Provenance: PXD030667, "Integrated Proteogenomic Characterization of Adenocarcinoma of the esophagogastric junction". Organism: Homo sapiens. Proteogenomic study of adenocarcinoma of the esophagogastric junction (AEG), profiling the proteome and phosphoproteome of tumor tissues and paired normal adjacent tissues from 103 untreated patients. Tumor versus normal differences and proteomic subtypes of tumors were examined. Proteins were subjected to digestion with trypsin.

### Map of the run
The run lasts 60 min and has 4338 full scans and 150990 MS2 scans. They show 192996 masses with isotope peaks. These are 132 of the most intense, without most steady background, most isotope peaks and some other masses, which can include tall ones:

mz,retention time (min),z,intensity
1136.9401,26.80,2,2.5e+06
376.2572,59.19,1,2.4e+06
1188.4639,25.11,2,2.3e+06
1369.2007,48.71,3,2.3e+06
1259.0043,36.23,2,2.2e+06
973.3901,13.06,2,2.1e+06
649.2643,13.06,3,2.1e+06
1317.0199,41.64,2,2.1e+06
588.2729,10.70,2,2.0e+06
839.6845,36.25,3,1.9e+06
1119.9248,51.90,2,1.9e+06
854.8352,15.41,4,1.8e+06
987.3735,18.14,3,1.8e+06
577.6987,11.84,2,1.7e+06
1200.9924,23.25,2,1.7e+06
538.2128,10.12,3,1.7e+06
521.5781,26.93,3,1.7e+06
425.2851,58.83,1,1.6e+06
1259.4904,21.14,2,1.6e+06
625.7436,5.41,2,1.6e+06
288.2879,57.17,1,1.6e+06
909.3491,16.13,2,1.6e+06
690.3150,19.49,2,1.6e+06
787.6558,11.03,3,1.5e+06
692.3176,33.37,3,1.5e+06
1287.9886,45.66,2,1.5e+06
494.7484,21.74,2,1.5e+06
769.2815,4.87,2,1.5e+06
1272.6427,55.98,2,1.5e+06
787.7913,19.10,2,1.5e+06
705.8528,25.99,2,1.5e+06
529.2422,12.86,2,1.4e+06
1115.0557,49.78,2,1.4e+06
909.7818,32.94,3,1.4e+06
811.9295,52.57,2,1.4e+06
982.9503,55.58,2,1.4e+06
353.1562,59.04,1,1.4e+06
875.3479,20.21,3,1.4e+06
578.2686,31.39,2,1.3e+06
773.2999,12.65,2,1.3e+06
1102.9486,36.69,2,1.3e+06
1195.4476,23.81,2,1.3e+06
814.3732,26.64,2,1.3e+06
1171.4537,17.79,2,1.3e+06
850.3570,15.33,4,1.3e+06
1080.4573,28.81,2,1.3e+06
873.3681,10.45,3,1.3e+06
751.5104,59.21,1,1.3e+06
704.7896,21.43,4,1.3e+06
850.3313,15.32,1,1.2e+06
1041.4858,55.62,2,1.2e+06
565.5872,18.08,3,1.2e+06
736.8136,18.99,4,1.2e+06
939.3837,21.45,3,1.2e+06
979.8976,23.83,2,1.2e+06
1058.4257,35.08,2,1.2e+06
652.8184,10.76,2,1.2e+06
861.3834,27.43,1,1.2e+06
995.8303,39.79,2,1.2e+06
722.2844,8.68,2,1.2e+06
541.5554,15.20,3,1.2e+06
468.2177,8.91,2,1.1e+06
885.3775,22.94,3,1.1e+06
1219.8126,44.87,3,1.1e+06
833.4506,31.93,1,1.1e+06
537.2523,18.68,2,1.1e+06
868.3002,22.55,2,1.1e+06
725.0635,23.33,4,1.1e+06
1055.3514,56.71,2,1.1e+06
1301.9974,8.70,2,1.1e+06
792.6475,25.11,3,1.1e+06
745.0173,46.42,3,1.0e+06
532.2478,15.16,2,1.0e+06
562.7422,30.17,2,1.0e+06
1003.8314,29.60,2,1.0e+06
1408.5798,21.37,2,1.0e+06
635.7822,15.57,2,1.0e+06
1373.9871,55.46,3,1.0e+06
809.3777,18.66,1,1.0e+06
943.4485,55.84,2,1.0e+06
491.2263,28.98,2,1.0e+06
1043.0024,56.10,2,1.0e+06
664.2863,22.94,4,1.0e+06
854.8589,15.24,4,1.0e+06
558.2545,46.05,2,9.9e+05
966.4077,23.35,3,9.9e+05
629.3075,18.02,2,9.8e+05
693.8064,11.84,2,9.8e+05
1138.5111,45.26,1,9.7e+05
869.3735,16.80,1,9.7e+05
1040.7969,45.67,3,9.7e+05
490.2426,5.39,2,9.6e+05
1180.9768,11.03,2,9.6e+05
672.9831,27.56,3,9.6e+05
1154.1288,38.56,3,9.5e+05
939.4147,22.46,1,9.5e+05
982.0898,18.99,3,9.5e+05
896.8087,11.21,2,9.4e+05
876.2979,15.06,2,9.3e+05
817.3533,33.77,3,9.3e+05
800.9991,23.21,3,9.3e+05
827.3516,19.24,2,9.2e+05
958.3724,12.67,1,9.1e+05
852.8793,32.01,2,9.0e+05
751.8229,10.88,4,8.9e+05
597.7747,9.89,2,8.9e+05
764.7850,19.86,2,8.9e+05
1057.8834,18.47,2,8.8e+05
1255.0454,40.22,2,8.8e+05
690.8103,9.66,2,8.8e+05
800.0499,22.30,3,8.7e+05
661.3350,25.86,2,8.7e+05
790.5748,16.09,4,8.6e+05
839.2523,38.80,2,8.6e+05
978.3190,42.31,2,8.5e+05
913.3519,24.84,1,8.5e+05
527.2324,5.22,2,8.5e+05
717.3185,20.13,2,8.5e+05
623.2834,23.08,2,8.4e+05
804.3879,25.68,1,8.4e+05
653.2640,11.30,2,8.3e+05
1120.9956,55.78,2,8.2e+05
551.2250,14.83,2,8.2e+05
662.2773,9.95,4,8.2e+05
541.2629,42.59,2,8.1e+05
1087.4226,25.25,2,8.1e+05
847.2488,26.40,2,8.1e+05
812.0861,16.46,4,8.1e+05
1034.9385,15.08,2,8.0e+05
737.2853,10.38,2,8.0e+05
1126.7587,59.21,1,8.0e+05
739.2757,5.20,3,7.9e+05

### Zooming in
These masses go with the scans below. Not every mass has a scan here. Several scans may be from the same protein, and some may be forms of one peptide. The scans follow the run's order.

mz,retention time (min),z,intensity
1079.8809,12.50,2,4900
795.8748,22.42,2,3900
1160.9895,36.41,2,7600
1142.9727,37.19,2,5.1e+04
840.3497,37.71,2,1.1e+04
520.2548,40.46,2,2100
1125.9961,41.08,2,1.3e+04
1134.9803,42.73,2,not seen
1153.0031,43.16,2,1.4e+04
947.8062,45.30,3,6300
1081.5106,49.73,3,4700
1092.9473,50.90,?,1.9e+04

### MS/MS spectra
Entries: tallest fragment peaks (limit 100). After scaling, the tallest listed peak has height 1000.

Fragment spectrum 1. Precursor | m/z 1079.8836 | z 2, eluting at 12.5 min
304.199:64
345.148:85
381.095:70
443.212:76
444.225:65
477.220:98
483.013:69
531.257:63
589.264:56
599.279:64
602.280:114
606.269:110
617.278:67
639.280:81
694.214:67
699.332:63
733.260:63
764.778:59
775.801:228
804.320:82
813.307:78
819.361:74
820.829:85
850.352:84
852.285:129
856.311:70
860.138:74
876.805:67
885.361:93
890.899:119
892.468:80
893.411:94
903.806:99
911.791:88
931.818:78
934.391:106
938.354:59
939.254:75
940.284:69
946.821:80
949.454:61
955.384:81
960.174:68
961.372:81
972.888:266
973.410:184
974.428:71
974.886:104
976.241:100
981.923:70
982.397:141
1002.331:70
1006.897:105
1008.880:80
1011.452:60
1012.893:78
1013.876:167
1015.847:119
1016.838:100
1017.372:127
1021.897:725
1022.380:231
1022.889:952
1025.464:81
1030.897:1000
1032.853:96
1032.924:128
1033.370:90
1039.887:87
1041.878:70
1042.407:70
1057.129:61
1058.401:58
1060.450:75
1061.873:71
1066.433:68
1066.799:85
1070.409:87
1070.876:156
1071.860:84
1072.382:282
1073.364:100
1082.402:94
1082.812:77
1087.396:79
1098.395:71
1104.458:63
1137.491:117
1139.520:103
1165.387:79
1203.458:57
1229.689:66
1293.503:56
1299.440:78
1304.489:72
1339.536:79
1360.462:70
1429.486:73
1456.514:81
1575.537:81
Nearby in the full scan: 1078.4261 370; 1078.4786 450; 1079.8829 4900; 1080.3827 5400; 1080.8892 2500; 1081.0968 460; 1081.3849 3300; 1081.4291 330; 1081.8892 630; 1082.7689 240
Fragment matches:
  477.220 y(4)+
  599.279 b(6)-H2O+
  606.269 y(5)+
  617.278 b(6)+
  1015.847 y(17)++
  1030.897 parent-H3PO4++
  1070.876 parent-H2O++
  1072.382 y(9)-H3PO4+
Peptide: KAENSSNEEETS[+79.9663]S[+79.9663]EGNMR
Est. probability: 40%
Also possible: KAENSSNEEET[+79.9663]SS[+79.9663]EGNMR - 20%; KAENSSNEEET[+79.9663]S[+79.9663]SEGNMR - 15%
From: SPARC-like protein 1 (SPARCL1, Q14515), if the peptide is right

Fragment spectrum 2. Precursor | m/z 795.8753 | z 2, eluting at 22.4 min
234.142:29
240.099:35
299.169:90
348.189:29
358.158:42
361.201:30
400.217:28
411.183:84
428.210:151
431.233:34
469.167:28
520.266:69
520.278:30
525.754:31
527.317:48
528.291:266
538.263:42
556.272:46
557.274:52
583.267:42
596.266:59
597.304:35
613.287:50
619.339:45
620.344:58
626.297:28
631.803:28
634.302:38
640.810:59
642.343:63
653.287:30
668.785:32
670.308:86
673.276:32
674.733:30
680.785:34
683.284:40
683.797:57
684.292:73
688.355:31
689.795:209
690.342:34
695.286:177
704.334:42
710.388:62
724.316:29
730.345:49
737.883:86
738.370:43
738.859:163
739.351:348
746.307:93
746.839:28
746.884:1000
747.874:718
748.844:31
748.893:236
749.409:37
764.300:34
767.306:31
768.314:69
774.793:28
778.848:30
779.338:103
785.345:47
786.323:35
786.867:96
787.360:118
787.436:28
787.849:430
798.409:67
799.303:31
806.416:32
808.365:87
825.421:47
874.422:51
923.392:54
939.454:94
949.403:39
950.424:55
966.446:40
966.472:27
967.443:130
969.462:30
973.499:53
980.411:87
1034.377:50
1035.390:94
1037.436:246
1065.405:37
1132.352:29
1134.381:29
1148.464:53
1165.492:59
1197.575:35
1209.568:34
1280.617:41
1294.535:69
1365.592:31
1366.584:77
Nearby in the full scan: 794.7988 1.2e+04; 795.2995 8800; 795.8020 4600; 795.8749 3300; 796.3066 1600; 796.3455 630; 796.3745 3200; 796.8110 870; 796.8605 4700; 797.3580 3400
Fragment matches:
  234.142 y(2)+
  348.189 y(3)+
  520.278 y(5)+
  527.317 b(5)+
  619.339 y(6)+
  640.810 y(12)-H3PO4++
  642.343 b(6)+
  670.308 b(12)-H2O++
  680.785 y(12)-H2O++
  688.355 y(7)-H3PO4+
  689.795 y(12)++
  690.342 y(13)-H3PO4++
  746.884 parent-H3PO4++
  786.867 parent-H2O++
  787.360 parent-NH3++
  874.422 b(8)-H3PO4+
  949.403 y(8)+
  966.446 y(9)-H3PO4+
  973.499 b(9)-H3PO4+
  1209.568 y(11)-H3PO4+
  1280.617 y(12)-H3PO4+
Peptide: IVADKDYS[+79.9663]VTANSK
Est. probability: 99%
From: L-lactate dehydrogenase B chain (LDHB, P07195)

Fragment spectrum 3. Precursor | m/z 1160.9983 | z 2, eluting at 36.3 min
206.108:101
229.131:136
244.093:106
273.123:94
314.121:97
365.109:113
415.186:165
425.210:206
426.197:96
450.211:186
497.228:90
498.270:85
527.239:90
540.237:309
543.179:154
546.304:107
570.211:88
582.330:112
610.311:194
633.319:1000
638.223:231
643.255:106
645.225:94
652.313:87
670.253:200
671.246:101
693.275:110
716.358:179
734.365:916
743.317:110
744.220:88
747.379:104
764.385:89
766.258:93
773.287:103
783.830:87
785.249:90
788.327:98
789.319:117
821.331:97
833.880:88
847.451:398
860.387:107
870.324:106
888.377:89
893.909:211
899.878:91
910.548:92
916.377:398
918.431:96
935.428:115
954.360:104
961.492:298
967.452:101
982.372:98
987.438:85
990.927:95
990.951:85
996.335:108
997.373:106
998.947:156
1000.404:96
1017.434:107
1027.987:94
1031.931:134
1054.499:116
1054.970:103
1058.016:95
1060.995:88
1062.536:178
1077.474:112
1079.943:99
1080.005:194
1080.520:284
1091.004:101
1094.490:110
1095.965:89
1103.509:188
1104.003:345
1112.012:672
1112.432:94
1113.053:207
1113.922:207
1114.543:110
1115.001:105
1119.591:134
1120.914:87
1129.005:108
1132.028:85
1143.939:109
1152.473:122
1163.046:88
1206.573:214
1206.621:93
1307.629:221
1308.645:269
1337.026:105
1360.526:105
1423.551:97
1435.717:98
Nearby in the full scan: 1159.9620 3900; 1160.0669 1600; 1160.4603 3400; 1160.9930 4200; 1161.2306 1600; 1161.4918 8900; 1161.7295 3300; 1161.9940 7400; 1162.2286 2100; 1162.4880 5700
Fragment matches:
  425.210 b(4)-H3PO4+
  540.237 b(5)-H3PO4+
  633.319 y(5)+
  638.223 b(5)+
  716.358 y(6)-H2O+
  734.365 y(6)+
  785.249 b(6)+
  788.327 b(7)-H3PO4+
  833.880 y(15)-NH3++
  847.451 y(7)+
  916.377 b(8)-H3PO4+
  961.492 y(8)+
  996.335 b(8)-H2O+
  1017.434 b(9)-H3PO4+
  1062.536 y(9)+
  1112.012 parent-H3PO4++
  1129.005 parent-CH4SO++
  1152.473 parent-NH3++
  1206.573 y(11)+
  1307.629 y(12)+
  1360.526 b(12)+
  1435.717 y(13)+
Peptide: NIS[+79.9663]QDM[+15.9949]TQTSGTNLTSEELR
Est. probability: 95%
From: Ataxin-3 (ATXN3, P54252)

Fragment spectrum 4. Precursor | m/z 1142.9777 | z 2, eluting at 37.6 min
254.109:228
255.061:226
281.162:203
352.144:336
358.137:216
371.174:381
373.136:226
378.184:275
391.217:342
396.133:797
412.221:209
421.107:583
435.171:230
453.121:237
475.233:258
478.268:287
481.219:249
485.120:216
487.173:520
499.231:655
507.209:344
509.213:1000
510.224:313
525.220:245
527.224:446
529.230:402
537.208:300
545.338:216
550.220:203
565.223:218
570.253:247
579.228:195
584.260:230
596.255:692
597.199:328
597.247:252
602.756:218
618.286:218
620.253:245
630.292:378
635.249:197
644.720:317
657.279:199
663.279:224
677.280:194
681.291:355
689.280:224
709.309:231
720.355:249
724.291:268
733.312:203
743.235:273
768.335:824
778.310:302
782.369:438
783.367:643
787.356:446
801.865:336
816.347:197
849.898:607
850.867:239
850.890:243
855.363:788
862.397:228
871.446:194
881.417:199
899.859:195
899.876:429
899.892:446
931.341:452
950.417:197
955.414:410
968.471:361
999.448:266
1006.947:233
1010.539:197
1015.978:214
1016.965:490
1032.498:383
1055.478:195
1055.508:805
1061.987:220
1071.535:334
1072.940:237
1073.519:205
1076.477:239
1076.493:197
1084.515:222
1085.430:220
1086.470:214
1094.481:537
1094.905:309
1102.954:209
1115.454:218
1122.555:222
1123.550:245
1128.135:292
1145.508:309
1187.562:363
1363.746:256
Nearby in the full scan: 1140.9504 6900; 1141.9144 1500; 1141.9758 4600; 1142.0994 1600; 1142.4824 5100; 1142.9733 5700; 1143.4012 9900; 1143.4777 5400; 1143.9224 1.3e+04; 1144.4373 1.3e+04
Fragment matches:
  254.109 b(3)-H3PO4+
  527.224 b(5)-H3PO4+
  782.369 y(8)+
  787.356 y(16)++
  968.471 y(10)+
  1006.947 y(20)-H2O++
  1015.978 y(20)++
  1055.508 y(11)+
Peptide: S[+79.9663]SPC[+57.0215]LSTASQMSSVSM[+15.9949]ASGSVK
Est. probability: 65%
Also possible: SS[+79.9663]PC[+57.0215]LSTASQMSSVSM[+15.9949]ASGSVK - 10%; SSPC[+57.0215]LSTAS[+79.9663]QMSSVSM[+15.9949]ASGSVK - 10%; SSPC[+57.0215]LS[+79.9663]TASQMSSVSM[+15.9949]ASGSVK - 5%
From: Calmodulin-regulated spectrin-associated protein 1 (CAMSAP1, Q5T5Y3)

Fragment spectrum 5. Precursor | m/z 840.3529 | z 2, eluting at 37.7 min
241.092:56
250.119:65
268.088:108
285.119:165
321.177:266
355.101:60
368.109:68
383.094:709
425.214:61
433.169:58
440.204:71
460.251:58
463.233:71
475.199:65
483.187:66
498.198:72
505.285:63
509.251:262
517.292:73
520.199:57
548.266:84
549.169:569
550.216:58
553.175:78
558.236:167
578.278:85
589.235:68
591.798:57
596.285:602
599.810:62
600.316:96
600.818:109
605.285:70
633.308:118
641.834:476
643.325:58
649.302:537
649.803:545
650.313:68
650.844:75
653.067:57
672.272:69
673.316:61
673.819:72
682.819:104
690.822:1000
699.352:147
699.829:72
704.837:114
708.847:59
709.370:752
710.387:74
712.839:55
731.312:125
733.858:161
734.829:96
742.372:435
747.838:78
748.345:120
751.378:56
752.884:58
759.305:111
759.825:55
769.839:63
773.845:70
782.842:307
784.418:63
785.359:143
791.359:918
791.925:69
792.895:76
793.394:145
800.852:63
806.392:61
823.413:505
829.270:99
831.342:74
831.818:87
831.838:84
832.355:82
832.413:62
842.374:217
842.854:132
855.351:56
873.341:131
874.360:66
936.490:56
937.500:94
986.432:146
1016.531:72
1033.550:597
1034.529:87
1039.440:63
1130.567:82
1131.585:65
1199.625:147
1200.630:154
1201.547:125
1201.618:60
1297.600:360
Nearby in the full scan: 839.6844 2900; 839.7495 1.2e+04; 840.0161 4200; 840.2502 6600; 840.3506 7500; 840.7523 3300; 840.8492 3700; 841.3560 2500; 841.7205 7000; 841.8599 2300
Fragment matches:
  285.119 b(3)-H3PO4+
  321.177 y(3)+
  355.101 a(3)+
  383.094 b(3)+
  509.251 y(5)+
  549.169 b(5)-H3PO4+
  578.278 y(6)-H2O+
  589.235 internal-PS[+79.9663]PLN
  596.285 y(6)+
  600.316 y(12)-H3PO4++
  600.818 y(12)-H3PO4++ isotope
  649.302 y(12)++
  649.803 y(12)++ isotope
  690.822 y(13)-H3PO4++
  709.370 y(7)+
  747.838 y(14)-H3PO4++
  748.345 y(14)-H3PO4++ isotope
  759.305 b(7)-H3PO4+
  791.359 parent-H3PO4++
  806.392 y(8)-NH3+
  823.413 y(8)+
  831.342 parent-H2O++
  831.838 parent-NH3++
  873.341 b(8)-H3PO4+
  936.490 y(9)+
  986.432 b(9)-H3PO4+
  1016.531 y(10)-NH3+
  1033.550 y(10)+
  1199.625 y(12)-H3PO4+
  1200.630 y(12)-H3PO4+ isotope
  1297.600 y(12)+
Peptide: SNT[+79.9663]PS[+79.9663]PLNLSSTSSK
Est. probability: 55%
Also possible: S[+79.9663]NTPS[+79.9663]PLNLSSTSSK - 45%
From: Zinc finger E-box-binding homeobox 2 (ZEB2, O60315)

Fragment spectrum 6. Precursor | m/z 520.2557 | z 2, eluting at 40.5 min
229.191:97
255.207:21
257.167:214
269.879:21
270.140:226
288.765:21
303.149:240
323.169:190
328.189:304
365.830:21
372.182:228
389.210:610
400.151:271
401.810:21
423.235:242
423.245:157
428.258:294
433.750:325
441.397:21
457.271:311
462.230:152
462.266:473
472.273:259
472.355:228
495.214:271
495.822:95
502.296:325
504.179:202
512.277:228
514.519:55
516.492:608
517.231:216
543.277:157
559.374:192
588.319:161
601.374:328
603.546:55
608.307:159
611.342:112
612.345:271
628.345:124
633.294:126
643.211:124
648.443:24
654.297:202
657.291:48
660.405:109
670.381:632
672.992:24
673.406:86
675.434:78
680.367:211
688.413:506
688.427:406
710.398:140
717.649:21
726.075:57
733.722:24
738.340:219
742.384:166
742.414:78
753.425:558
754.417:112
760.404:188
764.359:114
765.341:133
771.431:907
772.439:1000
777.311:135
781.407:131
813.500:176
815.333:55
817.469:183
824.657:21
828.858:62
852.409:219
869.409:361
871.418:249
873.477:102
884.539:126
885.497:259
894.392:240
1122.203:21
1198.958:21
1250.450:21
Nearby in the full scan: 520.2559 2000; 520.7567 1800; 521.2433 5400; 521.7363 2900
Fragment matches:
  372.182 y(3)-NH3+
  389.210 y(3)+
  502.296 y(4)+
  601.374 y(5)+
  633.294 b(6)-H2O+
  670.381 y(6)-H3PO4+
  765.341 b(7)+
  771.431 y(7)-H3PO4+
  869.409 y(7)+
Peptide: GLTS[+79.9663]VINQK
Est. probability: 90%
Also possible: GLT[+79.9663]SVINQK - 5%
From: L-lactate dehydrogenase B chain (LDHB, P07195)

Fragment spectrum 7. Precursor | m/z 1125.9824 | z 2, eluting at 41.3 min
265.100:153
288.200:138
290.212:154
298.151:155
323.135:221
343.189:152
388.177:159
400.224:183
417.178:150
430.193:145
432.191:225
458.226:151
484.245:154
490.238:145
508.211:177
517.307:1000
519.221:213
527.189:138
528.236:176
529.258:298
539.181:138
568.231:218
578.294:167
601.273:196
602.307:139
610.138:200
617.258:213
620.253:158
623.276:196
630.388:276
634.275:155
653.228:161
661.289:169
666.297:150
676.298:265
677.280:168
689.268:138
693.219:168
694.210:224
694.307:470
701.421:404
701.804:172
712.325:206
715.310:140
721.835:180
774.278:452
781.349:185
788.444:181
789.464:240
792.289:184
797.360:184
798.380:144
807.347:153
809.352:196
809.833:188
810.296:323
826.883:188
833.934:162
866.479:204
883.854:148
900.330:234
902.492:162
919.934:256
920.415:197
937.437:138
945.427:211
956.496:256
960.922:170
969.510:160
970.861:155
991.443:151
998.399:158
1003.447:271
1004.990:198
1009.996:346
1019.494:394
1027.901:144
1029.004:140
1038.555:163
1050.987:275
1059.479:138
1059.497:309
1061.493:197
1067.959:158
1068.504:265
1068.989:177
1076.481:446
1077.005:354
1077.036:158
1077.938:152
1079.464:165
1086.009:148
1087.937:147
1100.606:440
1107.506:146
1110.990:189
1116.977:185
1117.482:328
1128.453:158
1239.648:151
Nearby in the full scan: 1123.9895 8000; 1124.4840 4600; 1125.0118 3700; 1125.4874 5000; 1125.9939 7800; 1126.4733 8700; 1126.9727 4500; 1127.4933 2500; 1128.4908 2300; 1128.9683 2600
Fragment matches:
  288.200 y(2)+
  388.177 internal-NSVS
  517.307 y(4)+
  630.388 y(5)+
  693.219 b(7)-H2O+
  694.210 b(7)-NH3+
  701.421 y(6)+
  712.325 b(8)-H3PO4+
  788.444 y(7)+
  792.289 b(8)-H2O+
  810.296 b(8)+
  902.492 y(8)+
  919.934 y(17)++
  1003.447 y(18)++
  1077.005 parent-H3PO4++
  1100.606 y(10)+
  1116.977 parent-H2O++
  1117.482 parent-NH3++
Peptide: TGSS[+79.9663]PNSVSSS[+79.9663]PTNSAITQLR
Est. probability: 30%
Also possible: T[+79.9663]GSSPNSVSSS[+79.9663]PTNSAITQLR - 10%; TGSS[+79.9663]PNSVSS[+79.9663]SPTNSAITQLR - 10%; TGSS[+79.9663]PNSVS[+79.9663]SSPTNSAITQLR - 10%
From: Zinc finger E-box-binding homeobox 2 (ZEB2, O60315), if the peptide is right

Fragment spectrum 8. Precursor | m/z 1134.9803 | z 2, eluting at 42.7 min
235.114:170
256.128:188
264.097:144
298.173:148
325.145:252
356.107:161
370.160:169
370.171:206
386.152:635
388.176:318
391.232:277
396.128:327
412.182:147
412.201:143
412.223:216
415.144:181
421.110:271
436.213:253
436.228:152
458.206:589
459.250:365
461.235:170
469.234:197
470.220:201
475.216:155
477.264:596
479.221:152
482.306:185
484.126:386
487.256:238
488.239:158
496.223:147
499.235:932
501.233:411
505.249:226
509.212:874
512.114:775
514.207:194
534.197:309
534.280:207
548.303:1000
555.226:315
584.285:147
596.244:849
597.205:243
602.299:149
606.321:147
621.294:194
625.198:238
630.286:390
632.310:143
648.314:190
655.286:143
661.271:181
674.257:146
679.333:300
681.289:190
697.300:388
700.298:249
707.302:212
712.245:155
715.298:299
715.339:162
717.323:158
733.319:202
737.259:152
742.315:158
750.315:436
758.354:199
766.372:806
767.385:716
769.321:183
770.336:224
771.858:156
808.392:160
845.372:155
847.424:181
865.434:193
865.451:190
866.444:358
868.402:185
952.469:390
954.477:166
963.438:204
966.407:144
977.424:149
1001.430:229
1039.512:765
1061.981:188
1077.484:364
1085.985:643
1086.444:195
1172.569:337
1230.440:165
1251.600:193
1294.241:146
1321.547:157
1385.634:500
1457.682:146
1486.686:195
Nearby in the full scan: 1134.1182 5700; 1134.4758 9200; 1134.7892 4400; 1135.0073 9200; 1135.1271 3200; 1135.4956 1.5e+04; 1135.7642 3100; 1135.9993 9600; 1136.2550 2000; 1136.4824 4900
Fragment matches:
  458.206 internal-PC[+57.0215]LS
  459.250 y(5)-H2O+
  477.264 y(5)+
  484.126 a(4)+
  512.114 b(4)+
  548.303 y(6)+
  597.205 a(5)+
  625.198 b(5)+
  630.286 internal-PC[+57.0215]LSTA
  679.333 y(7)+
  712.245 b(6)+
  715.298 b(7)-H3PO4+
  766.372 y(8)+
  847.424 y(9)-H2O+
  865.451 y(9)+
  952.469 y(10)+
  1001.430 b(10)-H3PO4+
  1039.512 y(11)+
  1085.985 parent-H3PO4++
  1230.440 b(11)+
  1385.634 y(14)+
Peptide: SS[+79.9663]PC[+57.0215]LSTASQMSSVSMASGSVK
Est. probability: 50%
Also possible: S[+79.9663]SPC[+57.0215]LSTASQMSSVSMASGSVK - 45%
From: Calmodulin-regulated spectrin-associated protein 1 (CAMSAP1, Q5T5Y3)

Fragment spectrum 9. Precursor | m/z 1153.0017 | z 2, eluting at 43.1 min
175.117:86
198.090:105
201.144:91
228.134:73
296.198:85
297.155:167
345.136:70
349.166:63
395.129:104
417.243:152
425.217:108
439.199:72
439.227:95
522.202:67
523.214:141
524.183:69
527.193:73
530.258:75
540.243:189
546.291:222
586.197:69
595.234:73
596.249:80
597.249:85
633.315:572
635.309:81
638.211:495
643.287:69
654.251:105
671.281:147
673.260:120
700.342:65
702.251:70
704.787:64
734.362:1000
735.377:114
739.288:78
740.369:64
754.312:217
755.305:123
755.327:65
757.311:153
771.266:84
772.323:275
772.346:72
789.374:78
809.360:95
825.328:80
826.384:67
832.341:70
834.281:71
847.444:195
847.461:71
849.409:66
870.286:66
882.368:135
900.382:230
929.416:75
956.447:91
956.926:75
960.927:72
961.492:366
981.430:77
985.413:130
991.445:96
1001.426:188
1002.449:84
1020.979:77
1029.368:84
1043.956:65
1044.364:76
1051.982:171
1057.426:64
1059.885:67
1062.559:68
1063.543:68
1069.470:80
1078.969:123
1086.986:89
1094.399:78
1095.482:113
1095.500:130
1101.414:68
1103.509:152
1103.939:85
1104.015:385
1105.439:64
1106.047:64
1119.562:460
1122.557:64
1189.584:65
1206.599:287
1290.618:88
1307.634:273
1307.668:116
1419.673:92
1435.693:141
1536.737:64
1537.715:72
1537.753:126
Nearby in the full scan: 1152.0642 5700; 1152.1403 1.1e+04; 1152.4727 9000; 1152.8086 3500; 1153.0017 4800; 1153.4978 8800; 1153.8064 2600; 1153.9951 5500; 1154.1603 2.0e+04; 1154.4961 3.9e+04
Relative to scan 3, this peptide measures about 15.99 Da lighter. The peaks in common include that scan's b(5)+, y(5)+, y(6)+, y(7)+, y(8)+, y(11)+, y(12)+ and y(13)+.
Fragment matches:
  175.117 y(1)+
  228.134 b(2)+
  297.155 b(3)-H3PO4+
  395.129 b(3)+
  417.243 y(3)+
  425.217 b(4)-H3PO4+
  540.243 b(5)-H3PO4+
  546.291 y(4)+
  633.315 y(5)+
  638.211 b(5)+
  671.281 b(6)-H3PO4+
  734.362 y(6)+
  772.323 b(7)-H3PO4+
  847.444 y(7)+
  870.286 b(7)+
  900.382 b(8)-H3PO4+
  961.492 y(8)+
  1001.426 b(9)-H3PO4+
  1086.986 y(19)-H2O++
  1104.015 parent-H3PO4++
  1119.562 y(10)+
  1206.599 y(11)+
  1290.618 y(12)-NH3+
  1307.634 y(12)+
  1435.693 y(13)+
  1536.737 y(14)+
Peptide: NIS[+79.9663]QDMTQTSGTNLTSEELR
Est. probability: 99%
From: Ataxin-3 (ATXN3, P54252)

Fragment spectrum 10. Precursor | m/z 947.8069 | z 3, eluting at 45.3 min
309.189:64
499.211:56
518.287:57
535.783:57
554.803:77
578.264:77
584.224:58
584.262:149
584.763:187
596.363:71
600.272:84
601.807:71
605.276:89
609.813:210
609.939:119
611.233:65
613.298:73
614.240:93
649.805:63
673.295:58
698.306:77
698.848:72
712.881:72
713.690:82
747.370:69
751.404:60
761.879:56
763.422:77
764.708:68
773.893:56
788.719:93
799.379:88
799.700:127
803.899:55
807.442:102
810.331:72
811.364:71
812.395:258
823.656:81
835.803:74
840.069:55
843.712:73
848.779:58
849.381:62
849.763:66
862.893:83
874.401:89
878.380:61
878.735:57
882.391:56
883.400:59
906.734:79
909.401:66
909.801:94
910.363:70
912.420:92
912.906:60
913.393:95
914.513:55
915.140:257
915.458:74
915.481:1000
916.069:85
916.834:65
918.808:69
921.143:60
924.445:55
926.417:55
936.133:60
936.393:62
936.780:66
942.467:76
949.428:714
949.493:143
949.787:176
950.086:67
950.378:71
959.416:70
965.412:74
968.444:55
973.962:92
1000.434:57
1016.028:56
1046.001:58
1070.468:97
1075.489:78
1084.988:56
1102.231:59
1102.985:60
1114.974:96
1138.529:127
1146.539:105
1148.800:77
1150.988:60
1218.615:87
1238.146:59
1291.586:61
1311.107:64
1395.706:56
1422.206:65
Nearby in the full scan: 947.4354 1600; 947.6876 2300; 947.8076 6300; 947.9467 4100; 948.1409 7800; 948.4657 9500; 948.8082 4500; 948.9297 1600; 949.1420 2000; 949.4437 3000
Fragment matches:
  609.813 y(11)++
  611.233 b(5)+
  712.881 b(14)-H3PO4++
  751.404 y(7)+
  761.879 b(14)++
  763.422 b(15)-H3PO4++
  773.893 y(14)++
  803.899 b(15)-NH3++
  811.364 b(7)+
  812.395 b(15)++
  882.391 b(8)+
  883.400 b(8)+ isotope
  915.140 parent-H3PO4+++
  1016.028 y(19)++
  1046.001 b(19)++
  1218.615 y(11)+
Peptide: S[+79.9663]ISKDSLASNIVNLTPQNQPHPTATK
Est. probability: 70%
Also possible: SIS[+79.9663]KDSLASNIVNLTPQNQPHPTATK - 15%
From: Calmodulin-regulated spectrin-associated protein 1 (CAMSAP1, Q5T5Y3)

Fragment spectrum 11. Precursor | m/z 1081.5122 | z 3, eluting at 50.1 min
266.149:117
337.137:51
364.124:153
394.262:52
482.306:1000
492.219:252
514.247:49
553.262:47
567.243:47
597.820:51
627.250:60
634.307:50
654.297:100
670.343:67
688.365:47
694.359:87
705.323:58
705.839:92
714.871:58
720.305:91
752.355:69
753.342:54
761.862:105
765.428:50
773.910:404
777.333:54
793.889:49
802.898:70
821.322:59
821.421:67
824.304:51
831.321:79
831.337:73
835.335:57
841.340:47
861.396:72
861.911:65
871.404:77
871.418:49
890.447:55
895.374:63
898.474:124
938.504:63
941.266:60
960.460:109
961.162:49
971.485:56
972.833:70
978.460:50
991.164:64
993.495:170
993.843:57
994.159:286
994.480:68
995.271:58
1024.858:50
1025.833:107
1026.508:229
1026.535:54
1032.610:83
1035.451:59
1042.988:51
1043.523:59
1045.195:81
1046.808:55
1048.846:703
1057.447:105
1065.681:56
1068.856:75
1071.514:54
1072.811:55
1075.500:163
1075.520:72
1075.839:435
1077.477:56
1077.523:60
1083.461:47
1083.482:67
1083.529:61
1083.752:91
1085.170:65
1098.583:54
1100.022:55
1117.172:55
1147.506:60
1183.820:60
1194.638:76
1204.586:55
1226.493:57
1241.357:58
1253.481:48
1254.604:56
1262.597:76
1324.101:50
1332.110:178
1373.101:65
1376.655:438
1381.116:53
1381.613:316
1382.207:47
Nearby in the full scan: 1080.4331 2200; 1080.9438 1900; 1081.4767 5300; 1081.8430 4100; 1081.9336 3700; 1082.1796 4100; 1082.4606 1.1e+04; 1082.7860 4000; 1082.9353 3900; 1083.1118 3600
Fragment matches:
  266.149 b(3)-H3PO4+
  364.124 b(3)+
  482.306 y(4)+
  492.219 b(4)+
  705.323 y(12)++
  720.305 b(6)+
  761.862 y(13)++
  835.335 b(7)+
  861.911 y(15)++
  871.404 y(7)+
  960.460 y(26)+++
  993.495 y(27)+++
  1025.833 y(28)+++
  1035.451 b(9)+
  1042.988 b(19)++
  1048.846 parent-H3PO4+++
  1071.514 y(9)+
  1075.500 parent-H2O+++
  1075.839 parent-NH3+++
  1077.477 b(20)-H2O++
  1204.586 y(22)++
  1332.110 b(25)-H3PO4++
  1381.116 b(25)++
Peptide: S[+79.9663]PVKPMDSITSPSIAELHNSVTNC[+57.0215]DPPLR
Est. probability: 90%
From: Zinc finger E-box-binding homeobox 2 (ZEB2, O60315)

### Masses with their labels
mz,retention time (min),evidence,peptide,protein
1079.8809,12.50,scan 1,KAENSSNEEETS[+79.9663]S[+79.9663]EGNMR (only a guess),"SPARCL1, if the peptide is right"
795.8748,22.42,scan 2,IVADKDYS[+79.9663]VTANSK,LDHB
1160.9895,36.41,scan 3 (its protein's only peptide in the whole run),NIS[+79.9663]QDM[+15.9949]TQTSGTNLTSEELR,ATXN3 (rests on one peptide)
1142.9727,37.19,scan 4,S[+79.9663]SPC[+57.0215]LSTASQMSSVSM[+15.9949]ASGSVK (site uncertain),CAMSAP1
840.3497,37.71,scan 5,SNT[+79.9663]PS[+79.9663]PLNLSSTSSK (site uncertain),ZEB2
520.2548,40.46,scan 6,GLTS[+79.9663]VINQK (site uncertain),LDHB
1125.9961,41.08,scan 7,TGSS[+79.9663]PNSVSSS[+79.9663]PTNSAITQLR (only a guess),"ZEB2, if the peptide is right"
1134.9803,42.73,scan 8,SS[+79.9663]PC[+57.0215]LSTASQMSSVSMASGSVK (site uncertain),CAMSAP1
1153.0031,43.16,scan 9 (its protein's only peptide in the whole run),NIS[+79.9663]QDMTQTSGTNLTSEELR,ATXN3 (rests on one peptide)
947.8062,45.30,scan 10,S[+79.9663]ISKDSLASNIVNLTPQNQPHPTATK (site uncertain),CAMSAP1
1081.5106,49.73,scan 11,S[+79.9663]PVKPMDSITSPSIAELHNSVTNC[+57.0215]DPPLR,ZEB2
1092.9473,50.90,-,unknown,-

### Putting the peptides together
- Scans 2 and 6: 2 peptides of L-lactate dehydrogenase B chain (LDHB, P07195). These scans cover residues 78-91 and 300-308 of its 334 residues.
- Scans 4, 8 and 10: 2 peptides of Calmodulin-regulated spectrin-associated protein 1 (CAMSAP1, Q5T5Y3). These scans cover residues 498-523 and 792-813 of its 1602 residues.
- Scans 5 and 11: 2 peptides of Zinc finger E-box-binding homeobox 2 (ZEB2, O60315). These scans cover residues 731-759 and 780-794 of its 1214 residues. Scan 7 may belong here too.